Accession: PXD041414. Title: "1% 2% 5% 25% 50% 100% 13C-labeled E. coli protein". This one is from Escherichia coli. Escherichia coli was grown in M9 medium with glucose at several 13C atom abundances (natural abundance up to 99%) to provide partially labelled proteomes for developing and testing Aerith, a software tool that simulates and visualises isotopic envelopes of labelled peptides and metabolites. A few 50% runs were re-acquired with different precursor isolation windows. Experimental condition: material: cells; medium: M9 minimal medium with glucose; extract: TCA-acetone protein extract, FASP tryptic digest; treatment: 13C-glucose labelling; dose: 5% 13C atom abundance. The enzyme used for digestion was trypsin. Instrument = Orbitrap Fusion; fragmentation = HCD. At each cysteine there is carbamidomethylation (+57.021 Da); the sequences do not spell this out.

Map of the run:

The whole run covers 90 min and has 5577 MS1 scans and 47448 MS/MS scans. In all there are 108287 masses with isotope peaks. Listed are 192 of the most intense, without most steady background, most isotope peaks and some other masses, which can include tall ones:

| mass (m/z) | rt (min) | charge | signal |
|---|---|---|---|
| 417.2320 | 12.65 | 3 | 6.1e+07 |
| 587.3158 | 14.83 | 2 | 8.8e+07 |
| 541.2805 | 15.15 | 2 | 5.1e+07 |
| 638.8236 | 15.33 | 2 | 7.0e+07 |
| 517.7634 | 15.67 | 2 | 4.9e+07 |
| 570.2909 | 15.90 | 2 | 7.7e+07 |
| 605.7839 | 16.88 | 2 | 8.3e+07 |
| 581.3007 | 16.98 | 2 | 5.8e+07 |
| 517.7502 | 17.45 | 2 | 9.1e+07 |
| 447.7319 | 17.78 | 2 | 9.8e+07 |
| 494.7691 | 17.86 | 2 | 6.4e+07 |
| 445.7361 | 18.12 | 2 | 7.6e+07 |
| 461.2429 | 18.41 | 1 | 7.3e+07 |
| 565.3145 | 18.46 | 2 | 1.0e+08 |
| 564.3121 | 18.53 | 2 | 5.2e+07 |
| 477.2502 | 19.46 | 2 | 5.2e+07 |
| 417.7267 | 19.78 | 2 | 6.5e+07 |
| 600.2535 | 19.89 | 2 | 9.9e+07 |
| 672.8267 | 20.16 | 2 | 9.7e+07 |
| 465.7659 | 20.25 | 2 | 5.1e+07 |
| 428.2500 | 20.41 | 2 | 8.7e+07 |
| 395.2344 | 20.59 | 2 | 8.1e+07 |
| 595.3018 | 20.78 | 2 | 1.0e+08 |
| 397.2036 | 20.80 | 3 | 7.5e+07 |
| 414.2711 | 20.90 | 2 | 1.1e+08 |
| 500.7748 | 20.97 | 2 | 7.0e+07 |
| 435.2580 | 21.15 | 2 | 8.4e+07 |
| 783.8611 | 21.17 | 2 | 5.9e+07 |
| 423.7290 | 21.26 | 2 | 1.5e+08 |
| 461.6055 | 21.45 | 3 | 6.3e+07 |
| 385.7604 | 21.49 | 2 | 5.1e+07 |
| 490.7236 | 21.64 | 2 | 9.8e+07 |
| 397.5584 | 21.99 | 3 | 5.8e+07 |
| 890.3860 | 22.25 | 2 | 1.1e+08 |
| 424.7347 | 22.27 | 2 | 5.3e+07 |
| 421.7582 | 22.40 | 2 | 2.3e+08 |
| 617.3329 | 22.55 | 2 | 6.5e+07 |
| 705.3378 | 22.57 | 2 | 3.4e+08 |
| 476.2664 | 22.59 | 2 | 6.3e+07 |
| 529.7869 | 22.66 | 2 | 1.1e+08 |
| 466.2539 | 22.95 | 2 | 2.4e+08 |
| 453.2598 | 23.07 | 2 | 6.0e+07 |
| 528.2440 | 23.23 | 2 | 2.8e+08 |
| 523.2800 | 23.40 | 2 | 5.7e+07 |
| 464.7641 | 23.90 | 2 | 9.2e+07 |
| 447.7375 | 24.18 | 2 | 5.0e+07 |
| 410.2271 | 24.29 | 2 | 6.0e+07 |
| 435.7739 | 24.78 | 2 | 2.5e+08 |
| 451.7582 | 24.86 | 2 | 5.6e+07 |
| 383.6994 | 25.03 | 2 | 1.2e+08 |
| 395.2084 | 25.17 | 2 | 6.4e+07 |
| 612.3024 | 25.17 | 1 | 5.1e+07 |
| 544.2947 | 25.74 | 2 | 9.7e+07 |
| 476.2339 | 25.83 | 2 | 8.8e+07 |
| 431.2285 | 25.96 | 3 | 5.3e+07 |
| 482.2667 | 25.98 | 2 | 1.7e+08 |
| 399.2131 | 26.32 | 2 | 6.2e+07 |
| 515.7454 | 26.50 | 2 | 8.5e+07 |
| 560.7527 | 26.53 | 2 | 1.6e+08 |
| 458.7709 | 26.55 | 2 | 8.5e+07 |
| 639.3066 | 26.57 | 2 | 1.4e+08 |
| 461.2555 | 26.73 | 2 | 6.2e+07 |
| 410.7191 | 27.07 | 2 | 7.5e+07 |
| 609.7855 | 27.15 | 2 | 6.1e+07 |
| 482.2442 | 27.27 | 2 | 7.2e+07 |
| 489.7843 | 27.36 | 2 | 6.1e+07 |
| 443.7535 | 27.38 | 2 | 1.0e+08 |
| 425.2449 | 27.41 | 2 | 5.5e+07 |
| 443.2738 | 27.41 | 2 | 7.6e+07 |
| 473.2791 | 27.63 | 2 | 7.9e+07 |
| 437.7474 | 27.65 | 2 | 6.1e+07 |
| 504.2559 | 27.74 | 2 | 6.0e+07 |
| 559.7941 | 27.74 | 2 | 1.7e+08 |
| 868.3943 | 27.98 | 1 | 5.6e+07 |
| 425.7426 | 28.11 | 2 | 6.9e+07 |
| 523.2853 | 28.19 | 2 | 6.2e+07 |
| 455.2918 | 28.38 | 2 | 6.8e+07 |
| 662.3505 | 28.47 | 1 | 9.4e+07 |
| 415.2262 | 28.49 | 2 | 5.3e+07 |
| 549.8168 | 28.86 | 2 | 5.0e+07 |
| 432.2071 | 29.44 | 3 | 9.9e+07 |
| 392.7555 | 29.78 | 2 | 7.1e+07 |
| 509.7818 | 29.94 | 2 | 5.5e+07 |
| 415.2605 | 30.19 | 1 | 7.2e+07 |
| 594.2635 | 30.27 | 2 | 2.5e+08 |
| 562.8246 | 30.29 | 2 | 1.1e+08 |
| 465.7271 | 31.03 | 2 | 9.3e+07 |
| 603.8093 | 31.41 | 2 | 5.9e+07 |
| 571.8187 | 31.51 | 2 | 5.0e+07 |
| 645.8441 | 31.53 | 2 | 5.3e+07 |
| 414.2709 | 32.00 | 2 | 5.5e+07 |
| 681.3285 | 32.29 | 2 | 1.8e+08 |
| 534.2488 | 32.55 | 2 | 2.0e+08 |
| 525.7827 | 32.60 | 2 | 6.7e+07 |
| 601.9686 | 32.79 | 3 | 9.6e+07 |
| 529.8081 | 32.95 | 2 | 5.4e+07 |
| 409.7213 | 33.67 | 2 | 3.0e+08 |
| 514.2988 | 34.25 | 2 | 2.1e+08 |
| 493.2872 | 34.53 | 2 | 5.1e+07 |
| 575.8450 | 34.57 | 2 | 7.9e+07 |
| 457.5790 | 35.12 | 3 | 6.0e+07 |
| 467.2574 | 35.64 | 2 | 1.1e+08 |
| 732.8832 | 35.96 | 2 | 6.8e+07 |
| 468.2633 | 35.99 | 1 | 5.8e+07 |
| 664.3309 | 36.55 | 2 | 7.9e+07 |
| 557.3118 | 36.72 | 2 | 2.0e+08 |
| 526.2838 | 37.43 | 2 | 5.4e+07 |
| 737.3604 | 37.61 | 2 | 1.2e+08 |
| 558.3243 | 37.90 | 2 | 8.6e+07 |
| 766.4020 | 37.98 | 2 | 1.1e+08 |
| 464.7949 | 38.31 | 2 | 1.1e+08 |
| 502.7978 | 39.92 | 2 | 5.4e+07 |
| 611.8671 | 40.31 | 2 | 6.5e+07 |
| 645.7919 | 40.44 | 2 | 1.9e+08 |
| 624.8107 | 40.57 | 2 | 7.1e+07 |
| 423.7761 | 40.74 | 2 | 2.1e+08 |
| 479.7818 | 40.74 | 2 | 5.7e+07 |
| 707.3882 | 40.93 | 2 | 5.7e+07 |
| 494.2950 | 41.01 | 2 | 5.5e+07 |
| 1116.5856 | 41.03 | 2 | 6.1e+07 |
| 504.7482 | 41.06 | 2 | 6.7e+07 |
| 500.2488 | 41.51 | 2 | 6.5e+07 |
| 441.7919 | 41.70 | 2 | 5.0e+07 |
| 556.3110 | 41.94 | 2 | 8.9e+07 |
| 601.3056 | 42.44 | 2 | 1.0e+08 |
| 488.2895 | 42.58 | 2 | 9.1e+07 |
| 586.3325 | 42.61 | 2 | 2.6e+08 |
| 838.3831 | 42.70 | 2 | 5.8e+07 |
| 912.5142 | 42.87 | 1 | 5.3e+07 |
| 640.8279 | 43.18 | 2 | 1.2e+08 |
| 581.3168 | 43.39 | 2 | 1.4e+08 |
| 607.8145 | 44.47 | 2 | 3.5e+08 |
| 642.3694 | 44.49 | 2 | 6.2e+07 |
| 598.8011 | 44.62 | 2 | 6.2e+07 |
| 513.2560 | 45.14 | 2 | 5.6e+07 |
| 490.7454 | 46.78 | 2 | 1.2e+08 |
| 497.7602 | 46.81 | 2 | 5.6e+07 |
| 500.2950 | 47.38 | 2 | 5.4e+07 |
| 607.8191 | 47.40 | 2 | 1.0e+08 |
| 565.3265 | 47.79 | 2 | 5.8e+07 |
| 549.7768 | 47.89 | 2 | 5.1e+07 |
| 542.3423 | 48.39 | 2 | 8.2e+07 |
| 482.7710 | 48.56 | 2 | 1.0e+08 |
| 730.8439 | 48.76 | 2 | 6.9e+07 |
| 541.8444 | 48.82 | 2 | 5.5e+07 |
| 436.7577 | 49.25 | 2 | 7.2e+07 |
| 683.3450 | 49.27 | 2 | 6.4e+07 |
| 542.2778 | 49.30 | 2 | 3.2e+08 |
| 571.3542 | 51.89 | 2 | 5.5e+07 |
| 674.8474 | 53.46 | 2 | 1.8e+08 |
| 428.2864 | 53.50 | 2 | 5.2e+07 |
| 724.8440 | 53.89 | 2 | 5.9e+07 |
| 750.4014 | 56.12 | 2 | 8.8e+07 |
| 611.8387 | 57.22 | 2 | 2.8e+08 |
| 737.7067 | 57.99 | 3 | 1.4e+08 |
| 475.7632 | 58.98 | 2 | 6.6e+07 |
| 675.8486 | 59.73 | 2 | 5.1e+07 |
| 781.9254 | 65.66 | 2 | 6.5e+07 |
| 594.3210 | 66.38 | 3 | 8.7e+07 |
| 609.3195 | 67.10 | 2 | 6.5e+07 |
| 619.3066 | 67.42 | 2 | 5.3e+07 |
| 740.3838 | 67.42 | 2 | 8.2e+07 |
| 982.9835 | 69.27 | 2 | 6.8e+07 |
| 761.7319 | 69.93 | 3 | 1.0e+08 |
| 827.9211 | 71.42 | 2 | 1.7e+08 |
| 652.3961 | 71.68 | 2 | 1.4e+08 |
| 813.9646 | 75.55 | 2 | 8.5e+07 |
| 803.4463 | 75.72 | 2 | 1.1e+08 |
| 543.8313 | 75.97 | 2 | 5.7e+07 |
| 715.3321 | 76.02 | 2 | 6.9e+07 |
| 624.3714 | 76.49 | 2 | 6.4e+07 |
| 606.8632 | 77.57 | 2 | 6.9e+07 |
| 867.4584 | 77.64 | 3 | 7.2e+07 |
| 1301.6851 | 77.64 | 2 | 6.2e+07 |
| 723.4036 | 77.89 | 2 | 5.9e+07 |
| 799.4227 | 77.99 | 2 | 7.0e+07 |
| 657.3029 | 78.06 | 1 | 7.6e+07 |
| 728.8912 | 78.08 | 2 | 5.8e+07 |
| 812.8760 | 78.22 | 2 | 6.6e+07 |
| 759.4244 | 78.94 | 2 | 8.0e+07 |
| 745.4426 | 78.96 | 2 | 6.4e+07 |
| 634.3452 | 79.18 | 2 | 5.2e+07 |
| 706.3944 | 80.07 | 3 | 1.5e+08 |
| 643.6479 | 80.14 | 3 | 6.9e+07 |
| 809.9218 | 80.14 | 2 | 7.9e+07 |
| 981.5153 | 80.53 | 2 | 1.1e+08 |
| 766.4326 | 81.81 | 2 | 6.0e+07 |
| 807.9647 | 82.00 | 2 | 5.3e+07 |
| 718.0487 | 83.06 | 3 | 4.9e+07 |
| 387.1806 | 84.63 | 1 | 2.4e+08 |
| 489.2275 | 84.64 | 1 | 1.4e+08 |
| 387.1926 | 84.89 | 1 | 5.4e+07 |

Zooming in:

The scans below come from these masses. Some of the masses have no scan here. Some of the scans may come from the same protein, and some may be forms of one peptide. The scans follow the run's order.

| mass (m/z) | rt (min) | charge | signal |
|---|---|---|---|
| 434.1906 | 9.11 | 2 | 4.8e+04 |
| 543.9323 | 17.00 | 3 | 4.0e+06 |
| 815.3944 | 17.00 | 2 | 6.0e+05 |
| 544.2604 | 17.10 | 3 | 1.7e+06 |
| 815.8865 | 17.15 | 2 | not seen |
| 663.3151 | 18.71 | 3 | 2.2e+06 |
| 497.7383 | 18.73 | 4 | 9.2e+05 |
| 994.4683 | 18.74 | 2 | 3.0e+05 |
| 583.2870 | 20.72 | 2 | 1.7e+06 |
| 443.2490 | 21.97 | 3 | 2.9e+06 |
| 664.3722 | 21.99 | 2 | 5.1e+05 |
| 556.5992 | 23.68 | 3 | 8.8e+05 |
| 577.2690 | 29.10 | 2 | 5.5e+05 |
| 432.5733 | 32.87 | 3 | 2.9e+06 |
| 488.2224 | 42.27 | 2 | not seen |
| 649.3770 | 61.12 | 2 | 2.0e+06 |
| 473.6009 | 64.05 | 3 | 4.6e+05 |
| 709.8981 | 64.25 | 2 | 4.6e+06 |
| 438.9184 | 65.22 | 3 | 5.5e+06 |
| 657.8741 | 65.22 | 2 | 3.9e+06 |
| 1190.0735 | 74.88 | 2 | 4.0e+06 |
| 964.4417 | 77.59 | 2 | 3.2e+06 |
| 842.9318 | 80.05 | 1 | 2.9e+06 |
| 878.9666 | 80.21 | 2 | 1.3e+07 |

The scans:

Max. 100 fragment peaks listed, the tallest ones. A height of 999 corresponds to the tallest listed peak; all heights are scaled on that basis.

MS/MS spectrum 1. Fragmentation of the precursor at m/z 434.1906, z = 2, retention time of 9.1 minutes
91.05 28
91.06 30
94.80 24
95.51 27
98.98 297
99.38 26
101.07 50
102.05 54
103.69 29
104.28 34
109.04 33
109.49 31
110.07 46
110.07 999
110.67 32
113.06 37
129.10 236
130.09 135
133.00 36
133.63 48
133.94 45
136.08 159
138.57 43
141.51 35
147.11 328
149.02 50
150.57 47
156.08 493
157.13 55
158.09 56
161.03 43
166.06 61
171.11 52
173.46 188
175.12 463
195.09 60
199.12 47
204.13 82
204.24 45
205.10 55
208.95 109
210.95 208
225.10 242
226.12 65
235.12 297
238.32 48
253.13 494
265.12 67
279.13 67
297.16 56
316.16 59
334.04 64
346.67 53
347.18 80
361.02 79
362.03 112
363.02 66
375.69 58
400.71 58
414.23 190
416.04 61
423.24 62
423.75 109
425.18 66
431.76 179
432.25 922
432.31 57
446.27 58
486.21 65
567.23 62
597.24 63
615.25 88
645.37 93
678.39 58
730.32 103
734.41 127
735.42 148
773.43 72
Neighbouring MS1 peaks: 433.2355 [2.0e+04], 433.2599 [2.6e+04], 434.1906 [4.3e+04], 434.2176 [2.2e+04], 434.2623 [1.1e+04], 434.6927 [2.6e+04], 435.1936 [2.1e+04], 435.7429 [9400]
Matched peaks: 102.05 -> Imm-E; 110.07 -> Imm-H; 156.08 -> y1; 225.10 -> b2; 235.12 -> y2-H2O; 253.13 -> y2; 425.18 -> p-H2O++; 486.21 -> b4; 597.24 -> b5-H2O; 615.25 -> b5; 730.32 -> y6
Candidate: HSFNEPH (high)
Protein: Phosphoglucomutase (pgm, P36938)

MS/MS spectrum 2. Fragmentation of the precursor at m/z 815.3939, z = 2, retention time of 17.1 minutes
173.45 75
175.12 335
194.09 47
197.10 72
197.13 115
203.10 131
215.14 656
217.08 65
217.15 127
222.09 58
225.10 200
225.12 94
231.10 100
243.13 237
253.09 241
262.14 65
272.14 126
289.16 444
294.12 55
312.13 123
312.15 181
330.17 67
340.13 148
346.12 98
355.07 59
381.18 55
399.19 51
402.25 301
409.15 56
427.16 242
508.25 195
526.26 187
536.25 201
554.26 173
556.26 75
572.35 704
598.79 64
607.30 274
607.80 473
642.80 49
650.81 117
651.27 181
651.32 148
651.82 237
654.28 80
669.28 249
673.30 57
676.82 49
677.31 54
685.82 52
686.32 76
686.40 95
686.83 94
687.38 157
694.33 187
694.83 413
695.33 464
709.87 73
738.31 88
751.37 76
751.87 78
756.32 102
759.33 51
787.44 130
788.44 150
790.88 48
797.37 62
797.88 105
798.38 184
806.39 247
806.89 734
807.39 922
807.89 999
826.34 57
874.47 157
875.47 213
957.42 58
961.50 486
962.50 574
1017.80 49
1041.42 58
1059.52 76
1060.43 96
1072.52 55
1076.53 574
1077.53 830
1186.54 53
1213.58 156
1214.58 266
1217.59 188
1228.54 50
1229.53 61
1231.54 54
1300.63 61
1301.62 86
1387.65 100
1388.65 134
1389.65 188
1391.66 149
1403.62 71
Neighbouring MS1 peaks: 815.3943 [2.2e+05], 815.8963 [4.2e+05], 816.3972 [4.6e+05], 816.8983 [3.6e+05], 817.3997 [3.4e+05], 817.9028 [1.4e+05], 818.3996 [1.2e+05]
Matched peaks: 175.12 -> y1; 197.10 -> int(SH-CO); 215.14 -> a2; 225.10 -> int(SH); 225.12 -> b2-H2O; 243.13 -> b2; 253.09 -> int(HD); 272.14 -> y2-NH3; 289.16 -> y2; 294.12 -> int(SSH-H2O); 312.13 -> int(SSH); 312.15 -> b3-H2O; 330.17 -> b3; 340.13 -> int(SHD); 399.19 -> b4-H2O; 402.25 -> y3; 427.16 -> int(SSHD); 526.26 -> a5; 536.25 -> b5-H2O; 554.26 -> b5; 572.35 -> y5; 598.79 -> y11-NH3++; 607.30 -> y11++; 650.81 -> y12++; 651.27 -> b6-H2O; 651.32 -> y12++ M+1; 669.28 -> b6; 685.82 -> y13-NH3++; 686.32 -> y13-NH3++ M+1; 686.40 -> y6; 686.83 -> y13-NH3++ M+2; 694.33 -> y13++; 738.31 -> b7-H2O; 756.32 -> b7; 787.44 -> y7; 806.39 -> p-H2O++; 806.89 -> p-NH3++; 807.39 -> p-NH3++ M+1; 807.89 -> p-NH3++ M+2; 874.47 -> y8; 961.50 -> y9; 962.50 -> y9 M+1; 1041.42 -> b10-NH3; 1076.53 -> y10; 1213.58 -> y11; 1228.54 -> b12; 1300.63 -> y12; 1301.62 -> y12 M+1; 1387.65 -> y13; 1388.65 -> y13 M+1; 1389.65 -> y13 M+2
Candidate: EISSHDSSTNGLINR (very high)
Protein: Glucose-6-phosphate isomerase (pgi, P0A6T2)

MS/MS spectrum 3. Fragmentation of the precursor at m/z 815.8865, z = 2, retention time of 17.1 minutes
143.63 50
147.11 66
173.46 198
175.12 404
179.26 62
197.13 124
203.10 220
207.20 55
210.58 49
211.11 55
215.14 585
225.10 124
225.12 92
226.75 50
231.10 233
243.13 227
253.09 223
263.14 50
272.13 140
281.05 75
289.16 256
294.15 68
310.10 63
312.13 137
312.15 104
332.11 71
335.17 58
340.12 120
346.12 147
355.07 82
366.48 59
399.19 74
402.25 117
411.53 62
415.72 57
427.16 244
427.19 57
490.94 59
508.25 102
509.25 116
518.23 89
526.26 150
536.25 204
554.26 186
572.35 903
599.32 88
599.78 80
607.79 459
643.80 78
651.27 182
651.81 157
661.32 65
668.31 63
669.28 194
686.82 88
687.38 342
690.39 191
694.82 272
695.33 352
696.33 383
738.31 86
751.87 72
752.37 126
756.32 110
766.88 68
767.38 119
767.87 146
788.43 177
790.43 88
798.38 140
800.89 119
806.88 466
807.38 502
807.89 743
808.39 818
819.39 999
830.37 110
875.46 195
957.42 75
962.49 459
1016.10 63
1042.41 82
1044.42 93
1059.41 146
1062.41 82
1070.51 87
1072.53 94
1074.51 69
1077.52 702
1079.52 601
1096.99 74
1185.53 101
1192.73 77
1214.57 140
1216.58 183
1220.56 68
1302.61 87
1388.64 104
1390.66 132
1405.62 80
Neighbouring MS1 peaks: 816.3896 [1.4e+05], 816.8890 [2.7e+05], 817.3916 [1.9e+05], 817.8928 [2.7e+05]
Against scan 2, this peptide measures about 0.99 Da heavier. The peaks in common include scan 2's b2, b5, b6, b7, y1, y2, y3 and y5. Moved by the same mass: scan 2's y6 to 687.38, y7 to 788.43, y8 to 875.46, y9 to 962.49, y10 to 1077.52.
Matched peaks: 175.12 -> y1; 215.14 -> a2; 225.10 -> int(SH); 225.12 -> b2-H2O; 243.13 -> b2; 253.09 -> int(HD); 272.13 -> y2-NH3; 289.16 -> y2; 312.13 -> int(SSH); 312.15 -> b3-H2O; 340.12 -> int(SHD); 399.19 -> b4-H2O; 402.25 -> y3; 427.16 -> int(SSHD); 526.26 -> a5; 536.25 -> b5-H2O; 554.26 -> b5; 572.35 -> y5; 607.79 -> y11++; 651.27 -> b6-H2O; 669.28 -> b6; 687.38 -> y6; 694.82 -> y13++; 695.33 -> y13++ M+1; 738.31 -> b7-H2O; 756.32 -> b7; 788.43 -> y7; 806.88 -> p-H2O++; 807.38 -> p-H2O++ M+1; 807.89 -> p-H2O++ M+2; 808.39 -> p-H2O++ M+3; 875.46 -> y8; 962.49 -> y9; 1059.41 -> b10; 1077.52 -> y10; 1214.57 -> y11; 1388.64 -> y13
Candidate: EISSHDSSTN[+0.9840]GLINR (very high)
Protein: Glucose-6-phosphate isomerase (pgi, P0A6T2)

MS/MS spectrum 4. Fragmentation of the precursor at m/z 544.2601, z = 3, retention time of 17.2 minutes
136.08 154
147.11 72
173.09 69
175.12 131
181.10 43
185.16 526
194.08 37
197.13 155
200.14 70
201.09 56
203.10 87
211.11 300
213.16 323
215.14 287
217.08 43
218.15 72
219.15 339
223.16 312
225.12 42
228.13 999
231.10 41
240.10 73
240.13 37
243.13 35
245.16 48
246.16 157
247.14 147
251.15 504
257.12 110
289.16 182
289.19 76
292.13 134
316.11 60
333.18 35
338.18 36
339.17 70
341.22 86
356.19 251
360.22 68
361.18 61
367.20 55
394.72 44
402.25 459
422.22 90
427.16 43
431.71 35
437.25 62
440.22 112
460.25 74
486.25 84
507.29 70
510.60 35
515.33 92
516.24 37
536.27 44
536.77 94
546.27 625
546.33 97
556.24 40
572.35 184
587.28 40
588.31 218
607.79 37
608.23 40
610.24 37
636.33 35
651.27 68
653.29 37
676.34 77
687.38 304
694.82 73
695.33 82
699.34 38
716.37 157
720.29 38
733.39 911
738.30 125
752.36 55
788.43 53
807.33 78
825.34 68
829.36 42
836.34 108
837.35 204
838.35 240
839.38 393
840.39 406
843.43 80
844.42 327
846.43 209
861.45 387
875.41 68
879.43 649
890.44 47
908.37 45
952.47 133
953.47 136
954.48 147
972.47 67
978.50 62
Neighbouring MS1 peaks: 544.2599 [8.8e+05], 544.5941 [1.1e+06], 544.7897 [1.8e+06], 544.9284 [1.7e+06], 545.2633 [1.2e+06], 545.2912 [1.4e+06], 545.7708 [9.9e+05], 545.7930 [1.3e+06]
The same neutral mass as scan 3, at another charge and at about the same time. Shared peaks include that scan's y1, y2, y3, y5, y6, y7, y11++ and y13++.
Matched peaks: 175.12 -> y1; 215.14 -> a2; 225.12 -> b2-H2O; 243.13 -> b2; 289.16 -> y2; 394.72 -> y7++; 402.25 -> y3; 515.33 -> y4; 572.35 -> y5; 607.79 -> y11++; 651.27 -> b6-H2O; 687.38 -> y6; 694.82 -> y13++; 695.33 -> y13++ M+1; 738.30 -> b7-H2O; 788.43 -> y7; 825.34 -> b8-H2O
Candidate: EISSHDSSTN[+0.9840]GLINR (high)
Protein: Glucose-6-phosphate isomerase (pgi, P0A6T2)

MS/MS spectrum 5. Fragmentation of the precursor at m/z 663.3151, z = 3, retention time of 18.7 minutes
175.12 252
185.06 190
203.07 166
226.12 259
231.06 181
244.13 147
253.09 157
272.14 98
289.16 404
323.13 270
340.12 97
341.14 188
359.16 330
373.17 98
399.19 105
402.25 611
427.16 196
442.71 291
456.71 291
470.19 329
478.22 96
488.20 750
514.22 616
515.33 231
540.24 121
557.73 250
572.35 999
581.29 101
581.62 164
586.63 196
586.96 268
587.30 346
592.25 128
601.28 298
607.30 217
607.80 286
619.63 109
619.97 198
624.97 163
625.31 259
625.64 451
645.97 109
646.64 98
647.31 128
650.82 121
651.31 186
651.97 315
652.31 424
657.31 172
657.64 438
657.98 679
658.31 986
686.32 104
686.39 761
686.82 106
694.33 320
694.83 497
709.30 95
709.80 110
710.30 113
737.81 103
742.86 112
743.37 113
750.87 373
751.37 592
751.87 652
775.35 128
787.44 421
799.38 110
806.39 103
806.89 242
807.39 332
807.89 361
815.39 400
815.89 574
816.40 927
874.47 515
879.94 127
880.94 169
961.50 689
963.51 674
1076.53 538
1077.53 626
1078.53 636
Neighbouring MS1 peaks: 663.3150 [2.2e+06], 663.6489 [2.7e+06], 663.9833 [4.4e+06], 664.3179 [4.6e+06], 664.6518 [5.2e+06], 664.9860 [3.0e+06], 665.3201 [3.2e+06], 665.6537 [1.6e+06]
Relative to scan 2, this peptide measures about 358.15 Da heavier. The peaks in common include scan 2's y6, y7, y8, y9, y10, y11++, y12++ and y13++. Moved by the same mass: that scan's b2 to 601.28 (b5 here).
Matched peaks: 175.12 -> y1; 203.07 -> a2; 231.06 -> b2; 244.13 -> int(DK); 253.09 -> int(HD); 272.14 -> y2-NH3; 289.16 -> y2; 340.12 -> int(SHD); 341.14 -> b3-H2O; 359.16 -> b3; 373.17 -> int(DKE); 402.25 -> y3; 427.16 -> int(SSHD); 456.71 -> b8++; 470.19 -> b4-H2O; 488.20 -> b4; 514.22 -> b9++; 515.33 -> y4; 557.73 -> b10++; 572.35 -> y5; 586.63 -> y16+++; 586.96 -> y16+++ M+1; 587.30 -> y16+++ M+2; 592.25 -> b11-H2O++; 601.28 -> b5; 607.30 -> y11++; 607.80 -> y11++ M+1; 624.97 -> y17+++; 625.31 -> y17+++ M+1; 625.64 -> y17+++ M+2; 650.82 -> y12++; 651.31 -> y12++ M+1; 657.31 -> p-H2O+++; 657.64 -> p-NH3+++; 657.98 -> p-NH3+++ M+1; 658.31 -> p-NH3+++ M+2; 686.39 -> y6; 694.33 -> y13++; 694.83 -> y13++ M+1; 750.87 -> y14++; 751.37 -> y14++ M+1; 751.87 -> y14++ M+2; 775.35 -> b7; 787.44 -> y7; 806.39 -> y15-H2O++; 815.39 -> y15++; 815.89 -> y15++ M+1; 816.40 -> y15++ M+2; 874.47 -> y8; 961.50 -> y9; 1076.53 -> y10; 1077.53 -> y10 M+1; 1078.53 -> y10 M+2
Candidate: DDKEISSHDSSTNGLINR (very high)
Protein: Glucose-6-phosphate isomerase (pgi, P0A6T2)

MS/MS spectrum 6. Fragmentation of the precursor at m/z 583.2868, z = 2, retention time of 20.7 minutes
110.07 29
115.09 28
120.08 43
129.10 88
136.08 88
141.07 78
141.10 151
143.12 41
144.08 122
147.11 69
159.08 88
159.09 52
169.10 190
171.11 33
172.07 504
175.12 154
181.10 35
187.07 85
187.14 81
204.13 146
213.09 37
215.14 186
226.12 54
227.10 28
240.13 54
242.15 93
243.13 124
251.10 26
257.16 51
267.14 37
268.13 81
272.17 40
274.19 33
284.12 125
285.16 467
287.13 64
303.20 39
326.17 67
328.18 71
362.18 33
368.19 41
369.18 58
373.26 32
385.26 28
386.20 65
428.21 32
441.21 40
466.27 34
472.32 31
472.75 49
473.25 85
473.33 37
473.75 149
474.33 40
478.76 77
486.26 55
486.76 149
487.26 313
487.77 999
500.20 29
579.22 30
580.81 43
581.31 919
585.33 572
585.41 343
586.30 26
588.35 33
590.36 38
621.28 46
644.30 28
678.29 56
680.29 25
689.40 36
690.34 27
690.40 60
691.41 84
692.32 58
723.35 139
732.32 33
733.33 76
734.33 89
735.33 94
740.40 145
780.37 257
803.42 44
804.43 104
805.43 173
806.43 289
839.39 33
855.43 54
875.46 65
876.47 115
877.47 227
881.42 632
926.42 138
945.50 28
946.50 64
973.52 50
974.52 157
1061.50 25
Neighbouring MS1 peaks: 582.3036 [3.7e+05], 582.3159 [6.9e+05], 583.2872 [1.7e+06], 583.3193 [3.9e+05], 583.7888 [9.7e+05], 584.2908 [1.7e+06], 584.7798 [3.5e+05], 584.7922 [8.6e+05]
Matched peaks: 129.10 -> y1-H2O; 136.08 -> Imm-Y; 144.08 -> a2; 147.11 -> y1; 172.07 -> b2; 204.13 -> y2; 257.16 -> a3; 267.14 -> b3-H2O; 268.13 -> b3-NH3; 285.16 -> b3; 303.20 -> y3; 362.18 -> y6++; 368.19 -> b4-H2O; 369.18 -> b4-NH3; 386.20 -> b4; 441.21 -> y8++; 466.27 -> y4; 723.35 -> y6; 780.37 -> y7; 881.42 -> y8
Candidate: NGITGPCYVGK (very high)
Protein: Phosphoglucomutase (pgm, P36938)

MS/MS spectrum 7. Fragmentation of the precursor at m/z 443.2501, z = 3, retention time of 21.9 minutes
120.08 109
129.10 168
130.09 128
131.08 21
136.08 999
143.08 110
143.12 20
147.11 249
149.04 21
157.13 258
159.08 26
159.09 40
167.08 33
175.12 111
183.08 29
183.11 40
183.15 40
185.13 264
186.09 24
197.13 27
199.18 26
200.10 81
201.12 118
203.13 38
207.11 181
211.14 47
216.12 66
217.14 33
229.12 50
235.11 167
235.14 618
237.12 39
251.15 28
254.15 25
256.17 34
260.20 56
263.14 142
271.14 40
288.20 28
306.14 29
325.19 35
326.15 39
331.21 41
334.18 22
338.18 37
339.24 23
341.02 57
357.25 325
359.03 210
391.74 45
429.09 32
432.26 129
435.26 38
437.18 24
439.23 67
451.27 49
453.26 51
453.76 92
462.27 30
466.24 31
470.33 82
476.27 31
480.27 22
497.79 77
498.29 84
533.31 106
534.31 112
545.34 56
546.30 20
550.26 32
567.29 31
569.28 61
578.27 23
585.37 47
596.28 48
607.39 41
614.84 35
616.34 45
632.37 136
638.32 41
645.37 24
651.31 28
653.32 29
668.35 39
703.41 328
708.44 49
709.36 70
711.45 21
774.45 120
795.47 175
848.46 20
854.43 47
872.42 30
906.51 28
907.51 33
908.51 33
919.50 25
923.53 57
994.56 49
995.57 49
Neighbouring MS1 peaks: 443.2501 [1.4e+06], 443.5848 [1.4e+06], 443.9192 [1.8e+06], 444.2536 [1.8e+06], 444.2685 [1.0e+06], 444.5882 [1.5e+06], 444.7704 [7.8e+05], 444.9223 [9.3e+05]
Matched peaks: 129.10 -> y1-H2O; 130.09 -> y1-NH3; 136.08 -> Imm-Y; 143.08 -> int(AA); 147.11 -> y1; 183.15 -> int(LP-CO); 200.10 -> int(AQ); 207.11 -> int(YA-CO); 211.14 -> int(LP); 235.11 -> int(YA); 235.14 -> a2; 251.15 -> int(HL); 260.20 -> y2; 263.14 -> b2; 271.14 -> int(AAQ); 306.14 -> int(YAA); 326.15 -> int(STH); 334.18 -> b3; 339.24 -> y3-H2O; 357.25 -> y3; 439.23 -> int(STHL); 453.26 -> y8-H2O++; 453.76 -> y8-NH3++; 462.27 -> y8++; 470.33 -> y4; 497.79 -> y9++; 498.29 -> y9++ M+1; 533.31 -> y10++; 607.39 -> y5; 614.84 -> y11++; 708.44 -> y6; 795.47 -> y7; 906.51 -> y8-NH3; 923.53 -> y8; 994.56 -> y9; 995.57 -> y9 M+1
Candidate: VYAAQSTHLPLK (very high)
Protein: Protein translocase subunit SecY (secY, P0AGA4)

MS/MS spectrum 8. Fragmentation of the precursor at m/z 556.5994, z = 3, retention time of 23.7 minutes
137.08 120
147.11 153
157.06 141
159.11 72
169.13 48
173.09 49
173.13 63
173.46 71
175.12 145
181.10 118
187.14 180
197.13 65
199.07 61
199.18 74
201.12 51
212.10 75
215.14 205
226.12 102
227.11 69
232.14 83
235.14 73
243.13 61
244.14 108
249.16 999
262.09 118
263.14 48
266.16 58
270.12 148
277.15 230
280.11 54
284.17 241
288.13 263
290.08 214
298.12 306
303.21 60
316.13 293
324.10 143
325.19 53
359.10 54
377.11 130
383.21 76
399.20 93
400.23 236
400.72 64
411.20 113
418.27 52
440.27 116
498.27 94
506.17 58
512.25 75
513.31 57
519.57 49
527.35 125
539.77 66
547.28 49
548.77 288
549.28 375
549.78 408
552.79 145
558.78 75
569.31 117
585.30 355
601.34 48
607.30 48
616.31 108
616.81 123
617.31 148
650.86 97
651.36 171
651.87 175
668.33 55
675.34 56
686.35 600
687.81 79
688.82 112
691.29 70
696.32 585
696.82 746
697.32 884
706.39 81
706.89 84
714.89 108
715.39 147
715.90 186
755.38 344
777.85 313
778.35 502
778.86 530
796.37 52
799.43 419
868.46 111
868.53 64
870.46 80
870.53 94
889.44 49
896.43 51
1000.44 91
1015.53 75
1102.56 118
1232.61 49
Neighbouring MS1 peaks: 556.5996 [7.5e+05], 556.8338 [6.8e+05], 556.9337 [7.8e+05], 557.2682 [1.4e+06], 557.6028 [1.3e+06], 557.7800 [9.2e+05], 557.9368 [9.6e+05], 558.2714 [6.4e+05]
Matched peaks: 147.11 -> y1; 249.16 -> a2; 277.15 -> b2; 303.21 -> y2; 359.10 -> int(CES-H2O); 377.11 -> int(CES); 440.27 -> y3; 569.31 -> y4; 607.30 -> y10-H2O++; 616.31 -> y10++; 616.81 -> y10++ M+1; 617.31 -> y10++ M+2; 687.81 -> y11-NH3++; 696.32 -> y11++; 696.82 -> y11++ M+1; 697.32 -> y11++ M+2; 755.38 -> y6; 777.85 -> y12++; 778.35 -> y12++ M+1; 778.86 -> y12++ M+2; 868.46 -> y7; 1015.53 -> y8; 1102.56 -> y9
Candidate: IYCESFLGEEHRK (very high)
Protein: Phosphoglucomutase (pgm, P36938)

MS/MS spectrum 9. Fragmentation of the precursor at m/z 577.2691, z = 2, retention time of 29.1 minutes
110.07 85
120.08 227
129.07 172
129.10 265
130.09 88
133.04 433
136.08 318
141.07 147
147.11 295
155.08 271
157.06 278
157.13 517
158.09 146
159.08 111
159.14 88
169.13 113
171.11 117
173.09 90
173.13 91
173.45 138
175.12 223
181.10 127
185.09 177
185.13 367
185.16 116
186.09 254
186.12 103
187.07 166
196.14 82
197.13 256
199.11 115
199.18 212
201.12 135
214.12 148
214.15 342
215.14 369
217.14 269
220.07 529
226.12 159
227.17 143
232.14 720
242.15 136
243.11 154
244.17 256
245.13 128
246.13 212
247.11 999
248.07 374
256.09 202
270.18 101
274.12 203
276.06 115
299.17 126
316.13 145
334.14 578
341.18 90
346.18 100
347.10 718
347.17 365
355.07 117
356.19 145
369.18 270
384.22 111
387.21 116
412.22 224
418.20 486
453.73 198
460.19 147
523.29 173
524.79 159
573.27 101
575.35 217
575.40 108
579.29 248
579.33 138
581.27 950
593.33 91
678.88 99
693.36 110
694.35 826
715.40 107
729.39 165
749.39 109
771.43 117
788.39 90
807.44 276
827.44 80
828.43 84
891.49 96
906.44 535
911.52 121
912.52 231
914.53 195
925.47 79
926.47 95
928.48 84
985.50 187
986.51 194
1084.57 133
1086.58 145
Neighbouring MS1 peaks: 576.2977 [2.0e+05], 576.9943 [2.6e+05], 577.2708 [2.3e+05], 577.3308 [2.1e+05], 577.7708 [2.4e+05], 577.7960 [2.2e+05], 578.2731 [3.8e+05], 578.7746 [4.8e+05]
Matched peaks: 133.04 -> Imm-C(cam); 136.08 -> Imm-Y; 158.09 -> y1-NH3; 159.08 -> a2; 175.12 -> y1; 187.07 -> b2; 232.14 -> y2; 347.10 -> b3; 347.17 -> y3; 387.21 -> int(CLL); 418.20 -> y4; 460.19 -> b4; 573.27 -> b5; 581.27 -> y5; 694.35 -> y6; 807.44 -> y7
Candidate: ADCLLYAN[+0.9840]GR (very high)
Protein: Soluble pyridine nucleotide transhydrogenase (sthA, Q8X727)

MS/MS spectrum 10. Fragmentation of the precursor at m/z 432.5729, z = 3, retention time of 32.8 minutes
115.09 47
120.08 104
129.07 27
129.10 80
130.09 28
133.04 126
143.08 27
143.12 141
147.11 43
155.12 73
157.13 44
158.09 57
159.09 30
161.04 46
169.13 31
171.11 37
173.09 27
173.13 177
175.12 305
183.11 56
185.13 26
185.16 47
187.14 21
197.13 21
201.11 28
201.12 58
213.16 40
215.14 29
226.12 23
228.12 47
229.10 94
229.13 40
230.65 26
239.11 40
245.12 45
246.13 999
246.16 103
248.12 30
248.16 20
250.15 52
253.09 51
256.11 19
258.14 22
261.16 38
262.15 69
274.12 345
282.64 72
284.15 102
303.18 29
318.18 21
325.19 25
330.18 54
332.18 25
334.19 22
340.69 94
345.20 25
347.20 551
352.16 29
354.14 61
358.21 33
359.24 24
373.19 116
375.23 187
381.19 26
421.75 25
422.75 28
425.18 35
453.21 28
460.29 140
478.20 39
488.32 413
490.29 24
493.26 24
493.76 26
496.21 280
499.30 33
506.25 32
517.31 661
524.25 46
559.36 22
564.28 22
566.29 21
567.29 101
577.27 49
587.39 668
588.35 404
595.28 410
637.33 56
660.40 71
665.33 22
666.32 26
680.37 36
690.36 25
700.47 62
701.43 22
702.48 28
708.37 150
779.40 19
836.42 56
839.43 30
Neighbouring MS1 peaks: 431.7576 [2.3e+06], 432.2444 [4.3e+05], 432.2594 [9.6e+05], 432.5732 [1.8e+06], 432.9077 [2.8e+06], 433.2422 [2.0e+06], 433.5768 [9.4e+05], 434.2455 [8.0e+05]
Matched peaks: 115.09 -> a2; 143.08 -> b2; 158.09 -> y1-NH3; 175.12 -> y1; 226.12 -> b3-H2O; 229.13 -> y2-NH3; 230.65 -> y4++; 246.16 -> y2; 250.15 -> y5-H2O++; 330.18 -> y3-NH3; 347.20 -> y3; 352.16 -> int(HDV); 354.14 -> int(THD); 381.19 -> b4; 425.18 -> int(ATHD); 453.21 -> int(THDV); 460.29 -> y4; 478.20 -> b5-H2O; 496.21 -> b5; 499.30 -> y5-H2O; 517.31 -> y5; 567.29 -> a6; 577.27 -> b6-H2O; 588.35 -> y6; 595.28 -> b6; 680.37 -> a7; 690.36 -> b7-H2O; 701.43 -> y7; 708.37 -> b7; 779.40 -> b8; 836.42 -> b9
Candidate: AATHDVLAGLTAR (very high)
Protein: RNA polymerase sigma factor RpoD (rpoD, P00579)

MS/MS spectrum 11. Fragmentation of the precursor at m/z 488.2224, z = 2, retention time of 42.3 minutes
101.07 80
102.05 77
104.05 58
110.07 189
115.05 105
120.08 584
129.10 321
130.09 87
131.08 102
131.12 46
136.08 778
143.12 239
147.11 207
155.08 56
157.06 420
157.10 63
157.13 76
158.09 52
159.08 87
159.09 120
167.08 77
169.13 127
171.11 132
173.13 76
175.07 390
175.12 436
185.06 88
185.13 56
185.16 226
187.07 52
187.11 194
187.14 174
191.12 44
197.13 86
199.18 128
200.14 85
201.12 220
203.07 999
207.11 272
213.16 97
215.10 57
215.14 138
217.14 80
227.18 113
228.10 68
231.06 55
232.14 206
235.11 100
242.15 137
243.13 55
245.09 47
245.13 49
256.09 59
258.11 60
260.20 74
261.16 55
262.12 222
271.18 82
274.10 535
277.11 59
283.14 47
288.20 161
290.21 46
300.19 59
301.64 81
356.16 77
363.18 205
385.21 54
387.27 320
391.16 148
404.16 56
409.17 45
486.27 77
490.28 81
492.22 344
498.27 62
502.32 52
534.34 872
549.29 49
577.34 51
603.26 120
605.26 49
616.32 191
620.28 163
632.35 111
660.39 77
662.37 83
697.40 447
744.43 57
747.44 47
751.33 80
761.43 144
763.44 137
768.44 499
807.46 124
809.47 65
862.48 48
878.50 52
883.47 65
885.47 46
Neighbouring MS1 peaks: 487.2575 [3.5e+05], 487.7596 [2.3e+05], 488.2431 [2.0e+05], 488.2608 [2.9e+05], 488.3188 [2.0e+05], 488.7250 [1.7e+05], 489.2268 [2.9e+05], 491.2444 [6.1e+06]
Matched peaks: 101.07 -> Imm-Q; 102.05 -> Imm-E; 104.05 -> Imm-M; 158.09 -> y1-NH3; 175.12 -> y1; 232.14 -> y2; 301.64 -> y5-H2O++; 356.16 -> b3; 363.18 -> y3; 492.22 -> y4; 603.26 -> y5-NH3; 620.28 -> y5
Candidate: [-17.0265]-QMLQEMGR (high)
Protein: RNA polymerase sigma factor RpoD (rpoD, P00579)

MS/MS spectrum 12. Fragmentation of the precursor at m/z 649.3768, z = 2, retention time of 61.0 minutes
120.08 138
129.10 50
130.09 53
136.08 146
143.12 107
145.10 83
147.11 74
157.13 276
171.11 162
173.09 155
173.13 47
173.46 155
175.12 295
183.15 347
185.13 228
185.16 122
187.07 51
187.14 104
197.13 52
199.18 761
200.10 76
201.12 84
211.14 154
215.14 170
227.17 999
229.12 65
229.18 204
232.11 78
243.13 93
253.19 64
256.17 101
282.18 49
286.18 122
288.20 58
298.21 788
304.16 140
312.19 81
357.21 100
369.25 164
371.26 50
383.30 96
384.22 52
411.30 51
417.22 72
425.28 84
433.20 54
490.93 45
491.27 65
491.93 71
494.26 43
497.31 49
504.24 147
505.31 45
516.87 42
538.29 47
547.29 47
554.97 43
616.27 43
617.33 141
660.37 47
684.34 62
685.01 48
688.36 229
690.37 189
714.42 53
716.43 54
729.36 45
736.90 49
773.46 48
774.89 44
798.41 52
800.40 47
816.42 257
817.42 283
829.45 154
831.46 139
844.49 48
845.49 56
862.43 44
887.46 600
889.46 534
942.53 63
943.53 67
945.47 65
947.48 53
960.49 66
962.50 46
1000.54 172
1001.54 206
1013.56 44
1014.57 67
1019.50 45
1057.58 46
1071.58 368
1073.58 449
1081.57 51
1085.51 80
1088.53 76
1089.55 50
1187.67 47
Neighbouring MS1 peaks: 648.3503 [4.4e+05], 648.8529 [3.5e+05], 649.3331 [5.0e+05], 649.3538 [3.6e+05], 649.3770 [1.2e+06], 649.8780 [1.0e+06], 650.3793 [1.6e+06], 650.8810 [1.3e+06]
Matched peaks: 175.12 -> y1; 199.18 -> a2; 227.17 -> b2; 256.17 -> int(AIA); 298.21 -> b3; 304.16 -> y2; 369.25 -> int(LAIA); 383.30 -> a4; 384.22 -> int(AIAQ); 411.30 -> b4; 433.20 -> y3; 504.24 -> y4; 617.33 -> y5; 688.36 -> y6; 798.41 -> y7-H2O; 816.42 -> y7; 887.46 -> y8; 1000.54 -> y9; 1001.54 -> y9 M+1; 1071.58 -> y10
Candidate: ILAIAQAIAEER (very high)
Protein: Phosphoglucomutase (pgm, P36938)

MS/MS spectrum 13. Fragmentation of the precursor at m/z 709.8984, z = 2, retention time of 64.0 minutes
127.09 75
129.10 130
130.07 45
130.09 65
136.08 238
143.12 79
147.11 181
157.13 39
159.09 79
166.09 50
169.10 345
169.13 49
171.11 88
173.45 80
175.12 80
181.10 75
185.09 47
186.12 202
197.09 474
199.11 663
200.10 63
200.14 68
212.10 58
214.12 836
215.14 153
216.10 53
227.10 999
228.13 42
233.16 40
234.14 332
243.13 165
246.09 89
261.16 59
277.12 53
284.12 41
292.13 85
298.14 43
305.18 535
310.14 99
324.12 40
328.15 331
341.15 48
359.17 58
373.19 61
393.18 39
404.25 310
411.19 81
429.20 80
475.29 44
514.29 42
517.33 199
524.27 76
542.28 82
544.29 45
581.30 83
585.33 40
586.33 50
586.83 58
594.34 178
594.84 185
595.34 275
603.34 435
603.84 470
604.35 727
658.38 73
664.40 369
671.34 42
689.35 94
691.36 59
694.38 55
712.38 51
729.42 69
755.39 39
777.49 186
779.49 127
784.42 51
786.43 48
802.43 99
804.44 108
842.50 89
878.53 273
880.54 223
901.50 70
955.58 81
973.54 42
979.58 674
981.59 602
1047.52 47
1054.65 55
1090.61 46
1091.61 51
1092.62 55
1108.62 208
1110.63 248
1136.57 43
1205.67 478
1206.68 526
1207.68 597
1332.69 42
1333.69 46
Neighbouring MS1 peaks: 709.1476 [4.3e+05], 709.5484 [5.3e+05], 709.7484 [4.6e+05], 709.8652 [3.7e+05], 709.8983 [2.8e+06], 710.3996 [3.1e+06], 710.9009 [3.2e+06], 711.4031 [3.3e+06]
Matched peaks: 129.10 -> y1-H2O; 130.09 -> y1-NH3; 147.11 -> y1; 186.12 -> a2; 197.09 -> b2-NH3; 214.12 -> b2; 234.14 -> y2; 305.18 -> y3; 310.14 -> int(PET-H2O); 328.15 -> int(PET); 341.15 -> int(NPE); 404.25 -> y4; 429.20 -> int(PETT); 475.29 -> int(TLFL); 517.33 -> y5; 542.28 -> int(PETTL); 594.34 -> y11-H2O++; 594.84 -> y11-H2O++ M+1; 603.34 -> y11++; 603.84 -> y11++ M+1; 664.40 -> y6; 689.35 -> int(PETTLF); 755.39 -> b7; 777.49 -> y7; 878.53 -> y8; 979.58 -> y9; 1090.61 -> y10-H2O; 1091.61 -> y10-H2O M+1; 1092.62 -> y10-H2O M+2; 1108.62 -> y10; 1205.67 -> y11; 1206.68 -> y11 M+1; 1207.68 -> y11 M+2
Candidate: VNPETTLFLVASK (very high)
Protein: Glucose-6-phosphate isomerase (pgi, P0A6T2)

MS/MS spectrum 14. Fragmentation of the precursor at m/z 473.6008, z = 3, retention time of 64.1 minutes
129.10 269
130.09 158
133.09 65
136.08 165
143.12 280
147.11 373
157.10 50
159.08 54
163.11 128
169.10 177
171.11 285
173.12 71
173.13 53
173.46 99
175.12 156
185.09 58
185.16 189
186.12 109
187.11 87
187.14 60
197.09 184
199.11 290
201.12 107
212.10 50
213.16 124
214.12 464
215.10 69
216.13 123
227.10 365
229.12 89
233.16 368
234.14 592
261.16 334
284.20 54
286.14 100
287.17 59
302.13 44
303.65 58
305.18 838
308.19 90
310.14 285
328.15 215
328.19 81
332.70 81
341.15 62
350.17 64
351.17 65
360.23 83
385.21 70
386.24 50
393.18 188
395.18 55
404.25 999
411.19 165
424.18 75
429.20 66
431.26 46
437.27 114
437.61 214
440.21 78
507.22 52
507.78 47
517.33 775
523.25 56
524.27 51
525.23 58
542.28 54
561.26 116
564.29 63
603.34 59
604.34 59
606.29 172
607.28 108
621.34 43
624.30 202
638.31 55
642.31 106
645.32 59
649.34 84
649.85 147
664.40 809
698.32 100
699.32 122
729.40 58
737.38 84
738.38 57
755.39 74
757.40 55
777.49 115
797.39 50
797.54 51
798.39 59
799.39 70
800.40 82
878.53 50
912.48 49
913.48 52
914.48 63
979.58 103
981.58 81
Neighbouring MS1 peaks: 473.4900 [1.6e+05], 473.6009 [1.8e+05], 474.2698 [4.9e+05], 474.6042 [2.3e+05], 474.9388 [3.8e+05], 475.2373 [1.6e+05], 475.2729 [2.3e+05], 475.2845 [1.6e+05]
The same neutral mass as scan 13, in a different charge state and at about the same time. The peaks in common include scan 13's y3, y4, y5, y6, y7, y8, y9 and y11++.
Matched peaks: 129.10 -> y1-H2O; 130.09 -> y1-NH3; 143.12 -> int(VA-CO); 147.11 -> y1; 159.08 -> int(AS); 171.11 -> int(VA); 185.16 -> int(LV-CO); 186.12 -> a2; 197.09 -> b2-NH3; 199.11 -> int(PE-CO); 212.10 -> int(NP); 213.16 -> int(LV); 214.12 -> b2; 216.13 -> y2-H2O; 227.10 -> int(PE); 233.16 -> int(LF-CO); 234.14 -> y2; 261.16 -> int(LF); 284.20 -> int(LVA); 287.17 -> y3-H2O; 305.18 -> y3; 310.14 -> int(PET-H2O); 328.15 -> int(PET); 332.70 -> y6++; 341.15 -> int(NPE); 360.23 -> int(FLV); 386.24 -> y4-H2O; 404.25 -> y4; 429.20 -> int(PETT); 431.26 -> int(FLVA); 440.21 -> b4; 517.33 -> y5; 523.25 -> b5-H2O; 603.34 -> y11++; 624.30 -> b6-H2O; 642.31 -> b6; 664.40 -> y6; 737.38 -> b7-H2O; 755.39 -> b7; 777.49 -> y7; 878.53 -> y8; 979.58 -> y9
Candidate: VNPETTLFLVASK (very high)
Protein: Glucose-6-phosphate isomerase (pgi, P0A6T2)

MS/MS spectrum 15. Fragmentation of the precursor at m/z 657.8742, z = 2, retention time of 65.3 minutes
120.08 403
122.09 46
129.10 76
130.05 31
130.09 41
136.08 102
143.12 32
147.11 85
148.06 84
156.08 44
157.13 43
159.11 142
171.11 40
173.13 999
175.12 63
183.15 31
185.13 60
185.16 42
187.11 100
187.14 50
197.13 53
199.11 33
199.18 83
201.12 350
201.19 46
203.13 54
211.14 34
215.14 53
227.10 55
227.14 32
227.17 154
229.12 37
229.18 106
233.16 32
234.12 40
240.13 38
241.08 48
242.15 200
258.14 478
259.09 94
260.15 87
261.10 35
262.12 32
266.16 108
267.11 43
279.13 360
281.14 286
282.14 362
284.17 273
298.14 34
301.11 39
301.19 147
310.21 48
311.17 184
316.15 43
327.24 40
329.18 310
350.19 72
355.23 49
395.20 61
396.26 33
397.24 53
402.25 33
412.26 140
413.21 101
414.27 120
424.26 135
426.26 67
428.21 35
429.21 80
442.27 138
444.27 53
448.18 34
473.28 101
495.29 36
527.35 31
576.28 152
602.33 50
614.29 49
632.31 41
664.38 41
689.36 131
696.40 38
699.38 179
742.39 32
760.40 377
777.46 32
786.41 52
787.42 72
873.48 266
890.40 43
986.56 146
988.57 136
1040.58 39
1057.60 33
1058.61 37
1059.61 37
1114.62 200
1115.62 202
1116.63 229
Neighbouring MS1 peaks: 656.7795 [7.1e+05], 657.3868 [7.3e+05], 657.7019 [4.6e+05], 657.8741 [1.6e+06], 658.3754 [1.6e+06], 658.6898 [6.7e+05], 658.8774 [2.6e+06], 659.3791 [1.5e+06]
Matched peaks: 129.10 -> y1-H2O; 130.09 -> y1-NH3; 136.08 -> Imm-Y; 143.12 -> int(LG-CO); 147.11 -> y1; 157.13 -> int(AL-CO); 171.11 -> int(LG); 173.13 -> a2; 185.13 -> int(AL); 199.18 -> int(LI-CO); 201.12 -> b2; 227.17 -> int(LI); 240.13 -> b3-H2O; 242.15 -> int(LGA); 258.14 -> b3; 266.16 -> y2-H2O; 267.11 -> int(EH); 284.17 -> y2; 301.19 -> a4; 311.17 -> b4-H2O; 329.18 -> b4; 355.23 -> int(LGAL); 395.20 -> y3-H2O; 413.21 -> y3; 414.27 -> a5; 424.26 -> b5-H2O; 442.27 -> b5; 576.28 -> y4; 689.36 -> y5; 742.39 -> y6-H2O; 760.40 -> y6; 873.48 -> y7; 986.56 -> y8; 1040.58 -> y9-NH3; 1057.60 -> y9; 1058.61 -> y9 M+1; 1059.61 -> y9 M+2; 1114.62 -> y10; 1115.62 -> y10 M+1; 1116.63 -> y10 M+2
Candidate: SLGALIALYEHK (very high)
Protein: Glucose-6-phosphate isomerase (pgi, P0A6T2)

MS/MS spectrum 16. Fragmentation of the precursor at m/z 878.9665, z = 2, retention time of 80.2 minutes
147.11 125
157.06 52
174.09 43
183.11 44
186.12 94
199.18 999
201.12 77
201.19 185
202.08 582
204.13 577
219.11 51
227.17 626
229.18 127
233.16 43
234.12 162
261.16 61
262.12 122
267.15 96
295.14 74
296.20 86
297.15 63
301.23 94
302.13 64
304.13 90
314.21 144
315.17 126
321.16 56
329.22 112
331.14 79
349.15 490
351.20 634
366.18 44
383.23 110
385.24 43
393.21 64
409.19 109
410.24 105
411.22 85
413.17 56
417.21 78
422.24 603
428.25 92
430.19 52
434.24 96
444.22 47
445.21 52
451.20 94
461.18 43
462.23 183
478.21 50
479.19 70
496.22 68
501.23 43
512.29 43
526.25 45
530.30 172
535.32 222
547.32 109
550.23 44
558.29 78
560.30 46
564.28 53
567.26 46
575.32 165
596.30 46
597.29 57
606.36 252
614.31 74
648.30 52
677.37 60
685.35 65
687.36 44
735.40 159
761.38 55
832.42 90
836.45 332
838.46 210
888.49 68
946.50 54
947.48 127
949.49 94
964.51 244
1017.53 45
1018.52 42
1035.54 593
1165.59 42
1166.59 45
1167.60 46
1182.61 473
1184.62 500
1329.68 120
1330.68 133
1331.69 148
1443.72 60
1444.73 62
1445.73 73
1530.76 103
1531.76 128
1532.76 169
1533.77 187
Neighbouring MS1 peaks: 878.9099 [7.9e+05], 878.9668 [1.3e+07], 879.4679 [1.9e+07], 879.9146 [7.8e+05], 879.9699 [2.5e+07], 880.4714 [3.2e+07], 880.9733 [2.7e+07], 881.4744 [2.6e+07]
Matched peaks: 147.11 -> y1; 174.09 -> int(SN-CO); 183.11 -> int(LS-H2O); 186.12 -> y2-H2O; 199.18 -> a2; 201.12 -> int(LS); 202.08 -> int(SN); 204.13 -> y2; 219.11 -> int(FA); 227.17 -> b2; 234.12 -> int(NF-CO); 262.12 -> int(NF); 267.15 -> int(FF-CO); 295.14 -> int(FF); 296.20 -> b3-H2O; 297.15 -> int(LSN-H2O); 302.13 -> int(TEA); 314.21 -> b3; 315.17 -> int(LSN); 331.14 -> int(SNF-H2O); 349.15 -> int(SNF); 351.20 -> y3; 366.18 -> int(FFA); 409.19 -> int(NFF); 410.24 -> b4-H2O; 411.22 -> b4-NH3; 422.24 -> y4; 428.25 -> b4; 430.19 -> int(AQTE); 462.23 -> int(LSNF); 496.22 -> int(SNFF); 535.32 -> y5; 547.32 -> a5; 558.29 -> b5-NH3; 575.32 -> b5; 606.36 -> y6; 735.40 -> y7; 836.45 -> y8; 946.50 -> y9-H2O; 947.48 -> y9-NH3; 964.51 -> y9; 1017.53 -> y10-H2O; 1018.52 -> y10-NH3; 1035.54 -> y10; 1165.59 -> y11-NH3; 1166.59 -> y11-NH3 M+1; 1167.60 -> y11-NH3 M+2; 1182.61 -> y11; 1329.68 -> y12; 1330.68 -> y12 M+1; 1331.69 -> y12 M+2; 1443.72 -> y13; 1444.73 -> y13 M+1; 1445.73 -> y13 M+2; 1530.76 -> y14; 1531.76 -> y14 M+1; 1532.76 -> y14 M+2; 1533.77 -> y14 M+3
Candidate: LLSNFFAQTEALAFGK (very high)
Protein: Glucose-6-phosphate isomerase (pgi, P0A6T2)

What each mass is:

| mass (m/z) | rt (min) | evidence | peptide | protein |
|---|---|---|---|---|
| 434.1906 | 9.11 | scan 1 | HSFNEPH | pgm |
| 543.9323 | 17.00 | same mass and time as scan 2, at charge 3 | EISSHDSSTNGLINR | pgi |
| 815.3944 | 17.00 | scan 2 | EISSHDSSTNGLINR | pgi |
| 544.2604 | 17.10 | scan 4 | EISSHDSSTN[+0.9840]GLINR | pgi |
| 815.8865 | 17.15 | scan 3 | EISSHDSSTN[+0.9840]GLINR | pgi |
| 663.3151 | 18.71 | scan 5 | DDKEISSHDSSTNGLINR | pgi |
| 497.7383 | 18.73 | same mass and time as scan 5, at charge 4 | DDKEISSHDSSTNGLINR | pgi |
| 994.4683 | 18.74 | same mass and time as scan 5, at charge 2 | DDKEISSHDSSTNGLINR | pgi |
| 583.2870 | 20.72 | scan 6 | NGITGPCYVGK | pgm |
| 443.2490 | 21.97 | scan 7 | VYAAQSTHLPLK | secY |
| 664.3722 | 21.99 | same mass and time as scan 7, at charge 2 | VYAAQSTHLPLK | secY |
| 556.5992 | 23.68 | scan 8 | IYCESFLGEEHRK | pgm |
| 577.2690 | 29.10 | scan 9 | ADCLLYAN[+0.9840]GR | sthA |
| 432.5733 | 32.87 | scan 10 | AATHDVLAGLTAR | rpoD |
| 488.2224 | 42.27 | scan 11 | [-17.0265]-QMLQEMGR | rpoD |
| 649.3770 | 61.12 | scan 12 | ILAIAQAIAEER | pgm |
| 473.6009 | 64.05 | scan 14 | VNPETTLFLVASK | pgi |
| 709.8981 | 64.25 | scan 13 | VNPETTLFLVASK | pgi |
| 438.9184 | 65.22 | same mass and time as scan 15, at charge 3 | SLGALIALYEHK | pgi |
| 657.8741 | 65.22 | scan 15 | SLGALIALYEHK | pgi |
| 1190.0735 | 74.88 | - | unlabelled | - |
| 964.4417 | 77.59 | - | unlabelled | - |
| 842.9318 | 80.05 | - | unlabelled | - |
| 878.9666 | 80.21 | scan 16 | LLSNFFAQTEALAFGK | pgi |

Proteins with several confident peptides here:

- Scans 1, 6, 8 and 12: 4 peptides of Phosphoglucomutase (pgm, P36938). These scans cover residues 54-72, 75-85 and 517-529 of its 546 residues.
- Scans 2, 3, 4, 5, 13, 14, 15 and 16: 5 peptides of Glucose-6-phosphate isomerase (pgi, P0A6T2). These scans cover residues 196-208, 420-435, 481-492 and 526-543 of its 549 residues.
- Scans 10 and 11: 2 peptides of RNA polymerase sigma factor RpoD (rpoD, P00579). These scans cover residues 469-476 and 542-554 of its 613 residues.